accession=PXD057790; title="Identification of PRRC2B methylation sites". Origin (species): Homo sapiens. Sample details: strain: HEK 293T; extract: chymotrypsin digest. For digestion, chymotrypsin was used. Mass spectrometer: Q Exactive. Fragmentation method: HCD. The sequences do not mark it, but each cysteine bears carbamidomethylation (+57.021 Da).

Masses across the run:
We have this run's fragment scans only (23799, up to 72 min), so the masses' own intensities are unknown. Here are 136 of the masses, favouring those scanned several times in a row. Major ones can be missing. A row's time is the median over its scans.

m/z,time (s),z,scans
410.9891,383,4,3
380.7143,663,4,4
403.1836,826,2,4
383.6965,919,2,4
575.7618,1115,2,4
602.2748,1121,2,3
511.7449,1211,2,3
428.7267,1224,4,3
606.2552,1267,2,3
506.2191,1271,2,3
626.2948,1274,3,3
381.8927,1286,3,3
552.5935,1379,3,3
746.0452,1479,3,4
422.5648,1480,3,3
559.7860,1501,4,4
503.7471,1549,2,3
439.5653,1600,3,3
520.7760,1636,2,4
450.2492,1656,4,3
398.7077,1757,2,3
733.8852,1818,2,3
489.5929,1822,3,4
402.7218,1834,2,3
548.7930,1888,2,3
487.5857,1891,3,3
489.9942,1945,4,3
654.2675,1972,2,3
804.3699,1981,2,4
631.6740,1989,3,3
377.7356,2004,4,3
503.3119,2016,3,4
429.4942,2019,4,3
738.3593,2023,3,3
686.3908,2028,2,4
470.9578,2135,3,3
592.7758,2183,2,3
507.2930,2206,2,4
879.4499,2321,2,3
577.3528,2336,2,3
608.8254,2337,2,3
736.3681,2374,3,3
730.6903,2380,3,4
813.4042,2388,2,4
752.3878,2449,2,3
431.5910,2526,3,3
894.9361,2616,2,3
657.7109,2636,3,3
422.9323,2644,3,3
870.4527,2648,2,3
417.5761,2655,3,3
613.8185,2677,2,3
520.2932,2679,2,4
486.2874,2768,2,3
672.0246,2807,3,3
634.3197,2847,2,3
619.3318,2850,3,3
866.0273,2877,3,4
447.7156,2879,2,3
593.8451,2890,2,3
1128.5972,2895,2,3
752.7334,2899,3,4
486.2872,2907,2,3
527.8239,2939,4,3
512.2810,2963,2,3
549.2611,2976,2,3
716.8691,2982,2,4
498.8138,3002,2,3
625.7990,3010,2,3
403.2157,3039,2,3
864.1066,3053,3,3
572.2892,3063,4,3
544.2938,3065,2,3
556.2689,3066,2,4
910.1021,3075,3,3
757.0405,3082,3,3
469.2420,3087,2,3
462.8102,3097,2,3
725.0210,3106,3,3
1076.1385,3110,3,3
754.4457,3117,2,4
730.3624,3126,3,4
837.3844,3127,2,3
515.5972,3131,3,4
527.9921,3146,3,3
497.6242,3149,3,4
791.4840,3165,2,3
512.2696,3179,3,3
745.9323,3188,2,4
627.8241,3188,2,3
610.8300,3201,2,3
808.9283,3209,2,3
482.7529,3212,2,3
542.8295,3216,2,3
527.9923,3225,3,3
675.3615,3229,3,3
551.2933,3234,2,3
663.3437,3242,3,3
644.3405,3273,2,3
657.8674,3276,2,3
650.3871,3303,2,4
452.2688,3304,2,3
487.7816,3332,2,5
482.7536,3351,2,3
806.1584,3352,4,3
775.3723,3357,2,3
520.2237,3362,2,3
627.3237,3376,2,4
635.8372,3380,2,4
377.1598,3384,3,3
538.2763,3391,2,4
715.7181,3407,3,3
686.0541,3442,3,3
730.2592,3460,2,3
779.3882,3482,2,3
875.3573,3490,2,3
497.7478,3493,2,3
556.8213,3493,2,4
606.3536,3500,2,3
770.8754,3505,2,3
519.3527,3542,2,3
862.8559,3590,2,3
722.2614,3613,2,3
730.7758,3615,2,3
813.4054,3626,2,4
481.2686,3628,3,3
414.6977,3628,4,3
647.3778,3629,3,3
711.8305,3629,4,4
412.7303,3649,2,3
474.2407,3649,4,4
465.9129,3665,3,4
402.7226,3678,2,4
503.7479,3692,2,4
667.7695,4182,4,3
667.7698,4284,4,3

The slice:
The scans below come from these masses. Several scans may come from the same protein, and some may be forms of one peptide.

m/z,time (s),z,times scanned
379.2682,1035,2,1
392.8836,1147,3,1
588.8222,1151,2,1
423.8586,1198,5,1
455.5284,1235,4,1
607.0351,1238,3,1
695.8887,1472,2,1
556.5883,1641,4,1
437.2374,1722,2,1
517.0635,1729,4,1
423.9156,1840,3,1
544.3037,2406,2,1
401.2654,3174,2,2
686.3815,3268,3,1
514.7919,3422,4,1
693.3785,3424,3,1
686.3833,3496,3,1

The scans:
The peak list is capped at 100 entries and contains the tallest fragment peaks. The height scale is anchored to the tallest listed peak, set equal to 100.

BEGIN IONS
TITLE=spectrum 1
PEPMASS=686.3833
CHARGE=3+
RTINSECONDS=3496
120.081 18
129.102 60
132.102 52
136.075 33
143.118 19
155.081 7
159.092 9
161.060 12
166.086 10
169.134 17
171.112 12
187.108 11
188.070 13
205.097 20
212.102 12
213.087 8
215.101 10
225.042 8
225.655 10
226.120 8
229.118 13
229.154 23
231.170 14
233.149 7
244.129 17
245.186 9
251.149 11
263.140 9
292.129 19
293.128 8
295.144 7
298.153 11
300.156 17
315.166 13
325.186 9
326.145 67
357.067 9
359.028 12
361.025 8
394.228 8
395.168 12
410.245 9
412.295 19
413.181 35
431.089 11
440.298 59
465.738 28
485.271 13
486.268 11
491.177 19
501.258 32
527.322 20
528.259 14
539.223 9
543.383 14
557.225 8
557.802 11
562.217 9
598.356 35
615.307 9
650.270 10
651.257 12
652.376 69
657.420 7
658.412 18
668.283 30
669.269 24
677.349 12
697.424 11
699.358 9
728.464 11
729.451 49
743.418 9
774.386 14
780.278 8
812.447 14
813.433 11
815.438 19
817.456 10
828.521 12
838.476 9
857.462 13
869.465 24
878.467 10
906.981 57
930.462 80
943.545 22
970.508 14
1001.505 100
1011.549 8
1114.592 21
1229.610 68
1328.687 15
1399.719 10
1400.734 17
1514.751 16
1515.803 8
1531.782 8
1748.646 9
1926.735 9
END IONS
Fragment assignments:
b9	1001.51
b8	930.46
b6	652.38
b11	1229.61
b4	440.30
b17++	906.98
y1	132.10
y7	729.45
Y immonium	136.08
b9++	501.26
b8++	465.74
b16-H2O++	869.47
y9	943.55
b10	1114.59
b7	815.44
int(VA-CO)	143.12
int(KIGI)	412.30
int(PDYD)	491.18
b2-NH3++	120.08
y6	658.41
int(DAL)	300.16
int(N(deam)K)	244.13
b14	1514.75
b12	1328.69
y5	543.38
int(AN(deam)K)	315.17
int(LD)	229.12
y8	828.52
int(VA)	171.11
int(DV-CO)	187.11
b10++	557.80
b16++	878.47
int(DV)	215.10
b13	1399.72
y2	245.19
b11++	615.31
int(PDYDA)	562.22
int(PD)	213.09
Leading candidate: VRLAPDYDALDVAN(deam)KIGII (99%)

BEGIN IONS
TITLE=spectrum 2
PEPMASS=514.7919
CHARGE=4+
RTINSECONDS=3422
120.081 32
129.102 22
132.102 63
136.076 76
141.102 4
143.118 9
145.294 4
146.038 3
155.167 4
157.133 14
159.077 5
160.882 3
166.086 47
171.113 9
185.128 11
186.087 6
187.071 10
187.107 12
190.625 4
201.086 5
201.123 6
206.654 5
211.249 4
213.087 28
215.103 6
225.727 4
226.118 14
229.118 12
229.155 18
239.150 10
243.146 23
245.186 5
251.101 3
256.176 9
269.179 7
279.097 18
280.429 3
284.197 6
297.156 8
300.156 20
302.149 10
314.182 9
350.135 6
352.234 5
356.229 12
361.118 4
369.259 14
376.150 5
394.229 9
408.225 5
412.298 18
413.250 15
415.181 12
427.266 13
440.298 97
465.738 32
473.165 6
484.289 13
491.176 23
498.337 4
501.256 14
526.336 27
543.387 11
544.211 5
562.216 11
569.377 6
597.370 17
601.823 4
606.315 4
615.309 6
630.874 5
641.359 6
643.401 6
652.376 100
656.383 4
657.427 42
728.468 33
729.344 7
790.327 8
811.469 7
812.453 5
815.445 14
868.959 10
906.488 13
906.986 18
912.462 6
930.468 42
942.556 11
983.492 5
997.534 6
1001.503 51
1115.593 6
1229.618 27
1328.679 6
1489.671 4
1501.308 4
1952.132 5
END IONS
Against scan 1, the neutral mass is about 0.99 Da lighter. The peaks in common include that scan's b9, b9++, b11, b11++, b12, y1, y2 and y5. Shifted by that mass, divided by the ion's charge: that scan's b17++ to 906.49, y6 to 657.43, y7 to 728.47, y9 to 942.56.
Fragment assignments:
b6	652.38
b4	440.30
Y immonium	136.08
y1	132.10
b9	1001.50
y6	657.43
b8	930.47
y7	728.47
b2-NH3++	120.08
b8++	465.74
int(PD)	213.09
b11	1229.62
int(PDYD)	491.18
int(NK)	243.15
int(DAL)	300.16
int(DY)	279.10
b17++ isotope	906.99
int(VANK)	413.25
b7	815.45
b9++	501.26
b3	369.26
int(LA-CO)	157.13
b17++	906.49
int(ANKI)	427.27
int(LD)	229.12
y7-NH3++	356.23
int(DV-CO)	187.11
int(DALD)	415.18
int(PDYDA)	562.22
int(LA)	185.13
y5	543.39
y9	942.56
b16-H2O++	868.96
b2-NH3	239.15
int(DA)	187.07
int(VA)	171.11
b2	256.18
int(ANK)	314.18
int(VA-CO)	143.12
b5++	269.18
int(LD-CO)	201.12
b8-H2O	912.46
int(AN)	186.09
int(YDA)	350.14
b12	1328.68
y3-H2O	284.20
b11++	615.31
int(DV)	215.10
b3-NH3	352.23
b9-H2O	983.49
y2	245.19
int(PDY)	376.15
int(DA-CO)	159.08
b7++	408.23
b11-H2O++	606.32
int(DY-CO)	251.10
Leading candidate: VRLAPDYDALDVANKIGII (99%)

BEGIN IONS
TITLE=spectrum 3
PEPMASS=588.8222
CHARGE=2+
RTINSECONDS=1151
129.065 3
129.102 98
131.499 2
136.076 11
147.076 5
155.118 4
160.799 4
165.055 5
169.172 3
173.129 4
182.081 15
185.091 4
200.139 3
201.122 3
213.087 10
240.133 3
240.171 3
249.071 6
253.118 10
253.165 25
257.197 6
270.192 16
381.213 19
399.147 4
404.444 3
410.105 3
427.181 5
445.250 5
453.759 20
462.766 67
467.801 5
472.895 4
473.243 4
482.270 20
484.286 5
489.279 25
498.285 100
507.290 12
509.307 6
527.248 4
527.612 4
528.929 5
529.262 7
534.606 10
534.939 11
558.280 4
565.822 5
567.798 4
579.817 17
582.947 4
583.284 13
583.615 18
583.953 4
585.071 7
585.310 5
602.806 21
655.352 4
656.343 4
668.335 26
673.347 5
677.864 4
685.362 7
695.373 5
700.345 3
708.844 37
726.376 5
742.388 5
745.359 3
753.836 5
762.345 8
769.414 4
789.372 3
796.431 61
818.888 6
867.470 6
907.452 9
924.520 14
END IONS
Fragment assignments:
b9++	498.29
b8++	462.77
b7	796.43
b6	668.34
b9-H2O++	489.28
b2-NH3	253.17
b4	482.27
b8-H2O++	453.76
y3	381.21
prec-H2O++	579.82
b2	270.19
y1	182.08
b8	924.52
Y immonium	136.08
y2	253.12
int(PD)	213.09
y8	907.45
int(KK)	257.20
y4	509.31
y6	695.37
int(PDGEK)	527.25
int(PD-CO)	185.09
int(KA)	200.14
Leading candidate: IRPDGEKKAY (99%)

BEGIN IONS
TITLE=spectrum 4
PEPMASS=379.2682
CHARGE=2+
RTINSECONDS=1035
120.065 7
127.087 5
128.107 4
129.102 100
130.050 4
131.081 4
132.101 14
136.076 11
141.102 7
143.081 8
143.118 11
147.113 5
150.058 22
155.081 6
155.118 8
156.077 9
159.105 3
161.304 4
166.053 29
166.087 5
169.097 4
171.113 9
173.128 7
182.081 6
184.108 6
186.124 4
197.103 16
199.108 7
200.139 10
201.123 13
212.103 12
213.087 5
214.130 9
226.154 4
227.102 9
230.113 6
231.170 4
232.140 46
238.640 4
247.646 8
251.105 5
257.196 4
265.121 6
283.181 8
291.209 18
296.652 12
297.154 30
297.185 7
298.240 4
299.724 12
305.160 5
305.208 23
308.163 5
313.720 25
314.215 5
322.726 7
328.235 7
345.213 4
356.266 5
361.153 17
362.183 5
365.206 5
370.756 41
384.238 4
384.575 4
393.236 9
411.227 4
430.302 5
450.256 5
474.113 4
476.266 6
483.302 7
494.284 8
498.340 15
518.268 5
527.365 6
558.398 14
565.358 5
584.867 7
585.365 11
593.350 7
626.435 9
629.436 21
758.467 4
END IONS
Fragment assignments:
prec-NH3++	370.76
b6++	313.72
b6-NH3++	305.21
y6	629.44
y1	132.10
y5	558.40
b2	200.14
b6	626.44
b3	328.24
b5	527.37
y4	430.30
y2	231.17
Leading candidate: KAKKAVL (99%)

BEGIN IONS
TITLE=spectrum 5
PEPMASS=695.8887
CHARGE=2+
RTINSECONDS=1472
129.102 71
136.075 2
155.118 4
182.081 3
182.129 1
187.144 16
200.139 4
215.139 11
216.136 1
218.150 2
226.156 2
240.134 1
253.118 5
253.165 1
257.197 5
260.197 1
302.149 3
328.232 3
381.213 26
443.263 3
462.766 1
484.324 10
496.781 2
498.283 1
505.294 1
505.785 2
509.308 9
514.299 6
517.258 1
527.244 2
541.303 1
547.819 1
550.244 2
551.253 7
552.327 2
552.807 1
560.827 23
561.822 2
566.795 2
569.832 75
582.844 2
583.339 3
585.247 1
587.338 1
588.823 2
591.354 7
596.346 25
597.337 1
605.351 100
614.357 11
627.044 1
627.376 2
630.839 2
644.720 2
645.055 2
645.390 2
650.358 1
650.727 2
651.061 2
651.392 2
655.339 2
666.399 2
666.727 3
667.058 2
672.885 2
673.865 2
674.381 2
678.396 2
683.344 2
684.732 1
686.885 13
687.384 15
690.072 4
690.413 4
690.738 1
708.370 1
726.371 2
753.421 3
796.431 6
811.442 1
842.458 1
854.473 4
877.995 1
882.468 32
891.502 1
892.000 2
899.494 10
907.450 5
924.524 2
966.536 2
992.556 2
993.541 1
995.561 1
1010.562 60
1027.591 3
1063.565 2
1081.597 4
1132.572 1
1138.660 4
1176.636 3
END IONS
Relative to scan 3, this peptide measures about 214.13 Da heavier. Shared peaks include scan 3's y1, y2, y3, y4 and y8. Shifted by that mass, divided by the ion's charge: that scan's b2 to 484.32 (b4 here), b6 to 882.47 (b8 here), b7 to 1010.56 (b9 here), b8 to 1138.66 (b10 here), b8++ to 569.83 (b10++ here).
Fragment assignments:
b11++	605.35
b10++	569.83
b9	1010.56
b8	882.47
y3	381.21
b11-H2O++	596.35
b10-H2O++	560.83
a2	187.14
prec-H2O++ isotope	687.38
prec-H2O++	686.89
b2	215.14
b4	484.32
y4	509.31
y8	907.45
int(KK)	257.20
y2	253.12
int(KA)	200.14
a8	854.47
b10	1138.66
int(KKA)	328.23
y1	182.08
y10	1176.64
int(GEKK)	443.26
b7	753.42
int(PDGEK)	527.24
b6-H2O	678.40
b9++	505.79
b9-H2O	992.56
int(PDGEKK)	655.34
b9-H2O++	496.78
y10++	588.82
Y immonium	136.08
b9-NH3	993.54
Leading candidate: TLIRPDGEKKAY (99%)

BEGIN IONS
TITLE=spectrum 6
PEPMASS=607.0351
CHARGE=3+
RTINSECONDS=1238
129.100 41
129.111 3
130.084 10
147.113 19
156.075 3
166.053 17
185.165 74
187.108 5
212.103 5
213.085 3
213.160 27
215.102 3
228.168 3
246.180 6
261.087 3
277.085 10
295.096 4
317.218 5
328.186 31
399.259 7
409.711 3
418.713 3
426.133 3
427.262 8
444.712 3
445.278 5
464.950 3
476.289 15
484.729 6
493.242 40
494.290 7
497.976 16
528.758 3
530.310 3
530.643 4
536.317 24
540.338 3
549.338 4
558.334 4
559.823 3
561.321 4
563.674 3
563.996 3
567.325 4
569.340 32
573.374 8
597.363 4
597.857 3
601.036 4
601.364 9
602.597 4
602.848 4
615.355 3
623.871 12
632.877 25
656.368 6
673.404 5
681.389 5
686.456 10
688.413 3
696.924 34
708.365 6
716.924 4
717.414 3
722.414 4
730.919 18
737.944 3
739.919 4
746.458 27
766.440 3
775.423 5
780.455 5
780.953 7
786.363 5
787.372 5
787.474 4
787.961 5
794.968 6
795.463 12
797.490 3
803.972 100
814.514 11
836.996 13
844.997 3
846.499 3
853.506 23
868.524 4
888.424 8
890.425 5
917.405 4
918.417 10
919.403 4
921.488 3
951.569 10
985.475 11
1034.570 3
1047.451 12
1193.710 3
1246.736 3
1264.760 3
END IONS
Fragment assignments:
y14++	803.97
a2	185.17
y1-H2O	129.10
y12++	696.92
y15+++	569.34
b3	328.19
b2	213.16
y13++	746.46
y11++	632.88
y14+++	536.32
y15++	853.51
y1	147.11
y13+++	497.98
y8++	476.29
b15++	837.00
y14-NH3++	795.46
b11++	623.87
y7	814.51
y1-NH3	130.08
y6	686.46
y8	951.57
prec-NH3+++	601.36
y5	573.37
b9-H2O++	494.29
y14-H2O++	794.97
y2	246.18
y3	317.22
int(VD-CO)	187.11
y4	445.28
b8	868.52
b7-H2O	722.41
prec-H2O+++	601.04
b10++	567.33
y10++	597.36
y12-NH3++	688.41
y13-NH3++	737.94
b11-NH3++	615.36
int(VD)	215.10
y15-NH3++	845.00
y10	1193.71
y9++	540.34
b11	1246.74
y7-NH3	797.49
Leading candidate: IVDVKANKHQIKQAVK (99%)

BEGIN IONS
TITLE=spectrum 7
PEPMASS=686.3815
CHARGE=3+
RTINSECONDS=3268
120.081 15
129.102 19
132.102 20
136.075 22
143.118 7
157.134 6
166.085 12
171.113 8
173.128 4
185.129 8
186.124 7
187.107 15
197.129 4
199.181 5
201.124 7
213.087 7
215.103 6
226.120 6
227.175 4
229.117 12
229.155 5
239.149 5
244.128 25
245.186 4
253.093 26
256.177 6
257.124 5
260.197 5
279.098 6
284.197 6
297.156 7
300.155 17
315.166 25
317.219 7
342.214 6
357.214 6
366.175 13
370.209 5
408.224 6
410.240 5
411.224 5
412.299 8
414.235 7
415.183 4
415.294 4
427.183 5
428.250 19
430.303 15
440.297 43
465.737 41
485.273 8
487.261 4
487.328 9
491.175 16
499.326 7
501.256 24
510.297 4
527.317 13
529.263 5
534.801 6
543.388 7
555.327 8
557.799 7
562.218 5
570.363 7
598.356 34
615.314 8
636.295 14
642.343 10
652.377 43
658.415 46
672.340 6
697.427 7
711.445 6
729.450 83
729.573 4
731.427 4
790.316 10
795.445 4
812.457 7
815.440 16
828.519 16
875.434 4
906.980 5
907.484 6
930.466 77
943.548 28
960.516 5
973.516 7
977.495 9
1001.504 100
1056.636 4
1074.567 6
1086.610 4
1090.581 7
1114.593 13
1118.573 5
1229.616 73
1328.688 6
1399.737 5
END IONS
Same precursor as scan 1, but 4 min earlier. The peaks in common include scan 1's b17++, y1, y2, y5, y6, y7, y8 and y9.
Fragment assignments:
b9	1001.50
y7	729.45
b8	930.47
b11	1229.62
y6	658.42
b6	652.38
b4	440.30
b8++	465.74
y9	943.55
int(AN(deam)K)	315.17
int(N(deam)K)	244.13
b9++	501.26
Y immonium	136.08
y1	132.10
int(AN(deam)KI)	428.25
int(DAL)	300.16
b7	815.44
int(PDYD)	491.18
y8	828.52
b2-NH3++	120.08
int(DV-CO)	187.11
b10	1114.59
int(LD)	229.12
int(VA)	171.11
b11++	615.31
y11-H2O++	555.33
int(LA)	185.13
int(PD)	213.09
y5	543.39
b10++	557.80
a9	973.52
int(VAN(deam)K)	414.24
int(VA-CO)	143.12
int(LD-CO)	201.12
y3-H2O	284.20
int(DY)	279.10
int(N(deam)KI)	357.21
int(DV)	215.10
b2	256.18
b17++ isotope	907.48
b7++	408.22
b12	1328.69
int(LA-CO)	157.13
b13	1399.74
b17++	906.98
int(PDYDA)	562.22
b2-NH3	239.15
y10	1056.64
int(DALD)	415.18
y2-H2O	227.18
y2	245.19
y4	415.29
Leading candidate: VRLAPDYDALDVAN(deam)KIGII (99%)

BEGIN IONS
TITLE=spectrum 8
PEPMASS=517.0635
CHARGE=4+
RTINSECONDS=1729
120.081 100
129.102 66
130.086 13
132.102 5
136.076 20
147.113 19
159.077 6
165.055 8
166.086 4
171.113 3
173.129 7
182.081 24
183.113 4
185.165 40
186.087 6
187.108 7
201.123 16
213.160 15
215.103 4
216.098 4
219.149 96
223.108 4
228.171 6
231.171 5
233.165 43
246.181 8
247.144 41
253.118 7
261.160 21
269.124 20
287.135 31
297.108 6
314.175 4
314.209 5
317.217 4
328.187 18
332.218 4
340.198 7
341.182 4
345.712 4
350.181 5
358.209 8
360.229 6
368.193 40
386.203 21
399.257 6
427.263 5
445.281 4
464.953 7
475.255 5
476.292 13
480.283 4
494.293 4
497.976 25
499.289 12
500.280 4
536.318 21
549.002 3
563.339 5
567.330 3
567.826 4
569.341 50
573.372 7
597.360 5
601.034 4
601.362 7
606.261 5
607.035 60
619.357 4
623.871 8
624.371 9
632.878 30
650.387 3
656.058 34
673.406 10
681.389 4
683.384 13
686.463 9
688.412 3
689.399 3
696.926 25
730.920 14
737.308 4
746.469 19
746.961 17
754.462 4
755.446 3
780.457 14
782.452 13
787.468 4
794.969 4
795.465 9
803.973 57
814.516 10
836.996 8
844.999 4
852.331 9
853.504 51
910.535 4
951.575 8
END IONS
Compared with scan 6, the neutral mass is about 246.14 Da heavier. Shared peaks include that scan's y10++, y11++, y12++, y13+++, y14++, y14+++, y15++ and y15+++.
Fragment assignments:
F immonium	120.08
a2	219.15
y1-H2O	129.10
y16+++	607.04
y14++	803.97
y15++	853.50
y15+++	569.34
int(FI-CO)	233.17
b2	247.14
int(IV-CO)	185.17
y17+++	656.06
y11++	632.88
y12++	696.93
y13+++	497.98
int(FI)	261.16
y14+++	536.32
y1	147.11
int(IVD)	328.19
int(IV)	213.16
y8++	476.29
y1-NH3	130.09
y7	814.52
y6	686.46
y14-NH3++	795.47
y11-NH3++	624.37
y8	951.58
y2	246.18
y12+++	464.95
y5	573.37
int(VD-CO)	187.11
int(AN)	186.09
y2-H2O	228.17
b3	360.23
y10++	597.36
int(FIVD)	475.26
b16++	910.54
y15-NH3++	845.00
y14-H2O++	794.97
y3	317.22
int(VD)	215.10
b12-H2O++	681.39
y4	445.28
int(AV)	171.11
y12-NH3++	688.41
Leading candidate: VFIVDVKANKHQIKQAVK (99%)

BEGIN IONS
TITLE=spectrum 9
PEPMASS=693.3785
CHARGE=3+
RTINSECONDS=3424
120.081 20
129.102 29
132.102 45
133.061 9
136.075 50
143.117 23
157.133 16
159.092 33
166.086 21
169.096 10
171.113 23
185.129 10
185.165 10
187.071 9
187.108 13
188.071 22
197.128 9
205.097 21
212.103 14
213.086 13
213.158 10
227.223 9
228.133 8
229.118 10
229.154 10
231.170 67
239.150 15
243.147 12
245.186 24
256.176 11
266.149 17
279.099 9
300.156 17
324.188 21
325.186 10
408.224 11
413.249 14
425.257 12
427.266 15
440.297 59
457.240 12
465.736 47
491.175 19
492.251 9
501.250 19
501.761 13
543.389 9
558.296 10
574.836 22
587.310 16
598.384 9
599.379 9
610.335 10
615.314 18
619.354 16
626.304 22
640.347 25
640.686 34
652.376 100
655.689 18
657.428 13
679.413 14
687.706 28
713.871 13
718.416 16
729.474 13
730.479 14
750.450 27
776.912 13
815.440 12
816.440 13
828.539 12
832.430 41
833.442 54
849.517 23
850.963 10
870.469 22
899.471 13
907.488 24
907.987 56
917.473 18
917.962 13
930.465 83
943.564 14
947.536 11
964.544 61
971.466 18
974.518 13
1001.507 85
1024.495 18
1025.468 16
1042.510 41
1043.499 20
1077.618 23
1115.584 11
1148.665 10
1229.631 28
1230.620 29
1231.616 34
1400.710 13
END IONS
Fragment assignments: none made
Leading candidate: unassigned

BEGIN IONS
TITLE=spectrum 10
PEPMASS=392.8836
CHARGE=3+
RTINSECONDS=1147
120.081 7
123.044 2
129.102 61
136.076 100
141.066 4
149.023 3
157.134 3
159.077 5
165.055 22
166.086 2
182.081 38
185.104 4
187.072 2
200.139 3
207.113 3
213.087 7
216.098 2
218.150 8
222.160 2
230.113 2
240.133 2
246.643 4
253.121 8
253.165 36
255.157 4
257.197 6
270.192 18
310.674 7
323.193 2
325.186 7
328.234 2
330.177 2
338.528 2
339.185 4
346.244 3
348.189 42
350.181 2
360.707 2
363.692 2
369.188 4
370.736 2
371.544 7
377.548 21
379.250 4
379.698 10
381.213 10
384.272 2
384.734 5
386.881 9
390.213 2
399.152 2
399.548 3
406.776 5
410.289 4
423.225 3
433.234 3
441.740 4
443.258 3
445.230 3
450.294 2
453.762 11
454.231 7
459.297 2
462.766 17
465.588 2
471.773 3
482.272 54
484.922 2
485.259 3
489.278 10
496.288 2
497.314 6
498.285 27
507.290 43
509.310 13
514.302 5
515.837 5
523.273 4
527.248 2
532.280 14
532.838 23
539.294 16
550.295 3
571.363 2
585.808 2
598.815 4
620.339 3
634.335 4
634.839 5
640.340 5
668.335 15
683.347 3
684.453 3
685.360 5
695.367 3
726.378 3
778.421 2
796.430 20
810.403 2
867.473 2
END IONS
Same neutral mass as scan 3, in a different charge state and at about the same time. The peaks in common include scan 3's b7, b8++, b9++, y1, y2, y3, y4 and y6.
Fragment assignments:
Y immonium	136.08
b4	482.27
y6++	348.19
y1	182.08
b2-NH3	253.17
b9++	498.29
b7	796.43
b2	270.19
b8++	462.77
b5	539.29
b6	668.34
y9++	532.28
y4	509.31
b8-H2O++	453.76
y3	381.21
b9-H2O++	489.28
prec-H2O+++	386.88
y2	253.12
int(PD)	213.09
y5-H2O++	310.67
y8++	454.23
int(KK)	257.20
int(GE-CO)	159.08
a6	640.34
y4-NH3++	246.64
y4++	255.16
y9-H2O++	523.27
int(RPD)	369.19
y6-H2O++	339.19
y5-H2O	620.34
int(GEKK)	443.26
int(KA)	200.14
y6	695.37
int(GE)	187.07
int(KKA)	328.23
b7-H2O	778.42
int(PDGEK)	527.25
int(PDGE)	399.15
y7	810.40
Leading candidate: IRPDGEKKAY (99%)

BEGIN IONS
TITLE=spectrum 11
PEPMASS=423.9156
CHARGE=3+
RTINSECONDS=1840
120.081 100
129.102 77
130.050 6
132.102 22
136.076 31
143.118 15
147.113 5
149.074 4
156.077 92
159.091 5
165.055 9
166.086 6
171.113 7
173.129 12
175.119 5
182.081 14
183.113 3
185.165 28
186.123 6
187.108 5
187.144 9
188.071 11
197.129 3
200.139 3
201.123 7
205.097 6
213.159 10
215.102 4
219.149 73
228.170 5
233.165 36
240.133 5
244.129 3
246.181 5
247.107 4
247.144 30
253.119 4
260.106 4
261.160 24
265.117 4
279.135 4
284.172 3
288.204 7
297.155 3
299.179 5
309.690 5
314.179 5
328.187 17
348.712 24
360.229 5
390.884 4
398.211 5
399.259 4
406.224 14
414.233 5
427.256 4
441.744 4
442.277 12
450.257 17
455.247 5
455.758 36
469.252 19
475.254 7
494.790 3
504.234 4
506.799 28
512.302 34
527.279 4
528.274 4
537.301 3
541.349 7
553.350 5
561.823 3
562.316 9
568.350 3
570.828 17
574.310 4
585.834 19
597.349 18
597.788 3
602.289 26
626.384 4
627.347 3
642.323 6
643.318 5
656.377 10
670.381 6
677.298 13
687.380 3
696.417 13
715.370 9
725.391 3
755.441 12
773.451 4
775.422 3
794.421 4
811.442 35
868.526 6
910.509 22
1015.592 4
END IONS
Compared with scan 8, the neutral mass is about 795.50 Da lighter. The peaks in common include that scan's b2 and b3. Shifted by that mass, divided by the ion's charge: scan 8's y8 to 156.08 (y1 here), y12++ to 299.18 (y5++ here), y14++ to 406.22 (y7++ here), y15++ to 455.76 (y8++ here).
Fragment assignments:
F immonium	120.08
y1	156.08
a2	219.15
y8++	455.76
int(FI-CO)	233.17
y7	811.44
y9++	512.30
b2	247.14
int(IV-CO)	185.17
int(FI)	261.16
y6++	348.71
y8	910.51
y10++	585.83
y4	469.25
y5	597.35
int(IVD)	328.19
y7++	406.22
y6	696.42
int(KANK)	442.28
int(IV)	213.16
int(FIVD)	475.25
int(VK)	228.17
b3	360.23
int(KAN)	314.18
y5++	299.18
y3	398.21
int(DVKA)	414.23
int(VD-CO)	187.11
int(VD)	215.10
y7-NH3	794.42
int(IVDV)	427.26
y2	284.17
int(KA)	200.14
Leading candidate: VFIVDVKANKH (99%)

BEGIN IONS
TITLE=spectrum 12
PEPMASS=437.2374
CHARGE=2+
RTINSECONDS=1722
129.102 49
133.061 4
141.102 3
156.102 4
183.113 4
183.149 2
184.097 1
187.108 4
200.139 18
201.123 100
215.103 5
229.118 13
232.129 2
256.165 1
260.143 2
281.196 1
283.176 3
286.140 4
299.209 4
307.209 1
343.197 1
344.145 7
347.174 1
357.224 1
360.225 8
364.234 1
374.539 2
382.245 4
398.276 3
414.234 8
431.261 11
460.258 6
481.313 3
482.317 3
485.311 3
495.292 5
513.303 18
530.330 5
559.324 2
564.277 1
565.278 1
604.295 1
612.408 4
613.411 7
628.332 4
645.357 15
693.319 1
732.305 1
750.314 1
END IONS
Fragment assignments:
a2	201.12
y5-NH3	513.30
int(AK)	200.14
y6	645.36
b2	229.12
y4	431.26
y3	360.23
y4-NH3	414.23
b3	344.15
y2-NH3	215.10
y5	530.33
int(DVA)	286.14
y6-NH3	628.33
y1	133.06
int(VAK)	299.21
int(VAKV)	398.28
y2	232.13
y3-NH3	343.20
Leading candidate: DIDVAKVN (99%)

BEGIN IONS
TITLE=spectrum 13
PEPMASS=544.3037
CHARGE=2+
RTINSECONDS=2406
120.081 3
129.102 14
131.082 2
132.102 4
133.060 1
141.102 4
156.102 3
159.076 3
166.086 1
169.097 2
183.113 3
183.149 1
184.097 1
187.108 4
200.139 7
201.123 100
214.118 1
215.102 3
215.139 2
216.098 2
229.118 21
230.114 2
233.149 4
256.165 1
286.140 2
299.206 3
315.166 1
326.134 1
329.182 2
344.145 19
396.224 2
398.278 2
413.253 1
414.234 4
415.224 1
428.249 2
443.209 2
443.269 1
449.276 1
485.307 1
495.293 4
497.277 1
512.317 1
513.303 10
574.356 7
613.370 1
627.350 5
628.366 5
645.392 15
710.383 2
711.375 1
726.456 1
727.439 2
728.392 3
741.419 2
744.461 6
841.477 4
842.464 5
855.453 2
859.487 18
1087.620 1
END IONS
Compared with scan 12, this peptide measures about 214.13 Da heavier. Recurring here: scan 12's b2 and b3. Moved by the same mass: scan 12's y3 to 574.36 (y5 here), y4 to 645.39 (y6 here), y5 to 744.46 (y7 here), y6 to 859.49 (y8 here).
Fragment assignments:
a2	201.12
b2	229.12
b3	344.15
y8	859.49
y6	645.39
int(AK)	200.14
y5	574.36
y7	744.46
y8-NH3	842.46
y6-NH3	628.37
y2	233.15
int(DV-CO)	187.11
y1	132.10
y8-H2O	841.48
int(DVAK)	414.23
int(DV)	215.10
int(VAK)	299.21
int(VAKV)	398.28
int(DVA)	286.14
b4	443.21
y3-H2O	329.18
int(NT)	216.10
y4-H2O	428.25
b7	741.42
y7-NH3	727.44
b8	855.45
y2-H2O	215.14
b3-H2O	326.13
int(AKVN)	413.25
int(VNT)	315.17
y7-H2O	726.46
int(VN)	214.12
Leading candidate: DIDVAKVNTL (99%)

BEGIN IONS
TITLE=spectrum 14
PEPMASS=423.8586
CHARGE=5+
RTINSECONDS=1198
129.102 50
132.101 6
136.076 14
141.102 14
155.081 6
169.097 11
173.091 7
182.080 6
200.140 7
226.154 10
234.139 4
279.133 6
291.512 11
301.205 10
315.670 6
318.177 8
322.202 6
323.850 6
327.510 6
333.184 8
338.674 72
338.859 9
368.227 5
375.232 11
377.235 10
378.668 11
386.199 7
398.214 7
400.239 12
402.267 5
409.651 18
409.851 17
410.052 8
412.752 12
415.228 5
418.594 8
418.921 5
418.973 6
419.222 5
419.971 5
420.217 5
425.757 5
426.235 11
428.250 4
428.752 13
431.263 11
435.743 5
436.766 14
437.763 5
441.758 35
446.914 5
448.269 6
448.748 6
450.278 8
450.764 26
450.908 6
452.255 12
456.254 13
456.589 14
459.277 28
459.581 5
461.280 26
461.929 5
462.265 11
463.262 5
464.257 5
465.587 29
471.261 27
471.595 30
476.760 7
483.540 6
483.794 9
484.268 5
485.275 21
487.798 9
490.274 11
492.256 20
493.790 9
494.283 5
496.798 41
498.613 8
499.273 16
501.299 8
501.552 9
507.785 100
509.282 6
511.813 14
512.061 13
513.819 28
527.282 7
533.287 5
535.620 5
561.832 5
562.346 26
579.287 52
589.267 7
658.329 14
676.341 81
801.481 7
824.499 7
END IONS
Fragment assignments:
b10++	496.80
y10++	513.82
b9++	461.28
y11++	562.35
y20^5	409.65
y20^5 isotope	409.85
a2	141.10
b8++	412.75
y11+++	375.23
b2	169.10
y13+++	431.26
b7++	377.24
y6++	301.21
b10-H2O++	487.80
y20^5 2nd isotope	410.05
y8	801.48
b8	824.50
y1	132.10
y4	402.27
b4	368.23
Leading candidate: APKAKKEAPAPPKAEAKAKAL (99%)

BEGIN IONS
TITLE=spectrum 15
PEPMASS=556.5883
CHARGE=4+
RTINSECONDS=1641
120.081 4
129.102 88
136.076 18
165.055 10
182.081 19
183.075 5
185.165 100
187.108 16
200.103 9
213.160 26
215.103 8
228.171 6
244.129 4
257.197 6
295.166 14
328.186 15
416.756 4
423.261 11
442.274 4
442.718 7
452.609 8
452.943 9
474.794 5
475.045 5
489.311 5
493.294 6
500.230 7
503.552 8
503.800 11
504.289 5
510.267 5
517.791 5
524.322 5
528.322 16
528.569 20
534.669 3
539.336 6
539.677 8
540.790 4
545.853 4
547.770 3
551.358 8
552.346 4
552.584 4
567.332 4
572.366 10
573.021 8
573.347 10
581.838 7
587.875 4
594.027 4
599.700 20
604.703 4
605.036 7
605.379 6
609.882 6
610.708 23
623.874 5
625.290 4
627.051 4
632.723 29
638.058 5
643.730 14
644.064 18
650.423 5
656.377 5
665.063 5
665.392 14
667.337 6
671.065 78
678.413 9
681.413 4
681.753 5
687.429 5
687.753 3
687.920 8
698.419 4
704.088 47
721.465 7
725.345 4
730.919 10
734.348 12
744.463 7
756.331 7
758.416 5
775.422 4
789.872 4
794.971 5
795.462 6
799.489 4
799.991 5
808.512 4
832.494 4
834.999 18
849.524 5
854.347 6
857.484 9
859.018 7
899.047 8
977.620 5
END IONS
Compared with scan 6, this peptide measures about 404.24 Da heavier. The peaks in common include that scan's b2 and b3. Moved by the same mass: that scan's y1 to 551.36 (y4 here), y2 to 650.42 (y5 here), y3 to 721.47 (y6 here), y4 to 849.52 (y7 here), y5 to 977.62 (y8 here).
Fragment assignments:
a2	185.17
y17+++	671.07
y18+++	704.09
y16+++	632.72
b2	213.16
y15+++	599.70
y18++++ isotope	528.57
y1	182.08
Y immonium	136.08
y14++	835.00
b17+++ isotope	644.06
int(VD-CO)	187.11
y18++++	528.32
b3	328.19
y2	295.17
b17+++	643.73
y3	423.26
y17++++ isotope	503.80
y11++	678.41
int(QA)	200.10
y11+++ isotope	452.94
y11+++	452.61
y17++++	503.55
b12++	687.92
int(VD)	215.10
y15++	899.05
y4	551.36
y6	721.47
int(KK)	257.20
int(VK)	228.17
y10++	609.88
y5	650.42
y7	849.52
y16++++	474.79
y16++++ isotope	475.05
y8++	489.31
y8	977.62
y9++	545.85
y7-NH3	832.49
int(KANK)	442.27
Leading candidate: IVDVKANKHQIKQAVKKLY (99%)

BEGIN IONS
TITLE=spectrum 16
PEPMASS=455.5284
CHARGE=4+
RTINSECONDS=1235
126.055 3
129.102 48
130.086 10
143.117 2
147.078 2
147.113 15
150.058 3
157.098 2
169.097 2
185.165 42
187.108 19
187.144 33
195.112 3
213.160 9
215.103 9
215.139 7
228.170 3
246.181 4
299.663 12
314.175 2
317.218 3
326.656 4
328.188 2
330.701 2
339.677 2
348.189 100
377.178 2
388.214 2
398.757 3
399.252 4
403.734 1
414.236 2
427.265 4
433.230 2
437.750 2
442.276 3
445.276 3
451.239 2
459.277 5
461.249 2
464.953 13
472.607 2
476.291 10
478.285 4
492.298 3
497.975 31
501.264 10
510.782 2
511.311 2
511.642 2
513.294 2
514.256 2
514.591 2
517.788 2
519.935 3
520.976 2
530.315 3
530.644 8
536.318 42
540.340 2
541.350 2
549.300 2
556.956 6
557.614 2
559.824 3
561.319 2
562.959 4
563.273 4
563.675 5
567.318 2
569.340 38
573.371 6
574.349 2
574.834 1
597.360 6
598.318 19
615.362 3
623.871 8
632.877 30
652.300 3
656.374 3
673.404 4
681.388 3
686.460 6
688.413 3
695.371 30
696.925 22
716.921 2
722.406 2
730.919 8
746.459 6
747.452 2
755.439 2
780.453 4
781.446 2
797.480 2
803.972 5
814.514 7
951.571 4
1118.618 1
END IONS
The same neutral mass as scan 6, in a different charge state and at about the same time. The peaks in common include that scan's y10++, y11++, y12++, y13++, y13+++, y14++, y14+++ and y15+++.
Fragment assignments:
y1-H2O	129.10
a2	185.17
y14+++	536.32
y15+++	569.34
y13+++	497.98
y11++	632.88
y12++	696.93
int(VD-CO)	187.11
y1	147.11
y12+++	464.95
y1-NH3	130.09
y8++	476.29
int(VD)	215.10
b2	213.16
b11++	623.87
y7	814.51
y13++	746.46
y6	686.46
y10++	597.36
y5	573.37
y14++	803.97
y8	951.57
y4-H2O	427.27
y2	246.18
y7-NH3++	399.25
y2-H2O	228.17
y12-NH3++	688.41
y4	445.28
y3	317.22
int(KANK)	442.28
y9++	540.34
b3	328.19
int(DVKA)	414.24
y7-NH3	797.48
int(ANKH)	451.24
Leading candidate: IVDVKANKHQIKQAVK (99%)

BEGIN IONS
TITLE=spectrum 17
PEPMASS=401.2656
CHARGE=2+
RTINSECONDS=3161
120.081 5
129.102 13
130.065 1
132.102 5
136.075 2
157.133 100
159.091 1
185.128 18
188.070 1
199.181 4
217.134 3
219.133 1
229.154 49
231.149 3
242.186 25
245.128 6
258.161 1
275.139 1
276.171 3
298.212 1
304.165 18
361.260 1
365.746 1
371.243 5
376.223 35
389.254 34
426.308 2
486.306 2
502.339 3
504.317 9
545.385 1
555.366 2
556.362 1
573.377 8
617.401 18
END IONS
Fragment assignments:
a2	157.13
y2	229.15
y3	376.22
int(IKF)	389.25
int(IK)	242.19
b2	185.13
y5	617.40
y4	504.32
b5	573.38
int(FP)	245.13
y1	132.10
F immonium	120.08
int(KF)	276.17
int(IIKF)	502.34
int(FP-CO)	217.13
b4	426.31
b5-H2O	555.37
y4-H2O	486.31
y6++	365.75
b3	298.21
Leading candidate: AIIKFPL (99%)

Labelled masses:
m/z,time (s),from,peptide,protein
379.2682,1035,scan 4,KAKKAVL,RPL23A
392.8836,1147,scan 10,IRPDGEKKAY,RPL23A
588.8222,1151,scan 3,IRPDGEKKAY,RPL23A
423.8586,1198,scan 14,APKAKKEAPAPPKAEAKAKAL,RPL23A
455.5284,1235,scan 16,IVDVKANKHQIKQAVK,RPL23A
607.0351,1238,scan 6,IVDVKANKHQIKQAVK,RPL23A
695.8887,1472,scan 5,TLIRPDGEKKAY,RPL23A
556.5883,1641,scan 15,IVDVKANKHQIKQAVKKLY,RPL23A
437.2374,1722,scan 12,DIDVAKVN,RPL23A
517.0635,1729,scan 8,VFIVDVKANKHQIKQAVK,RPL23A
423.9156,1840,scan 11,VFIVDVKANKH,RPL23A
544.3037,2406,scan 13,DIDVAKVNTL,RPL23A
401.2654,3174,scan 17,AIIKFPL,RPL23A
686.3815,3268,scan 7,VRLAPDYDALDVAN(deam)KIGII,RPL23A
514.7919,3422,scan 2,VRLAPDYDALDVANKIGII,RPL23A
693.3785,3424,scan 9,no label,-
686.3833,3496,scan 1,VRLAPDYDALDVAN(deam)KIGII,RPL23A

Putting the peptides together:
- Scans 1, 2, 3, 4, 5, 6, 7, 8, 10, 11, 12, 13, 14, 15, 16 and 17: 12 peptides of Large ribosomal subunit protein uL23 (RPL23A, P62750). These scans cover residues 2-29, 75-81 and 97-156 of its 156 residues.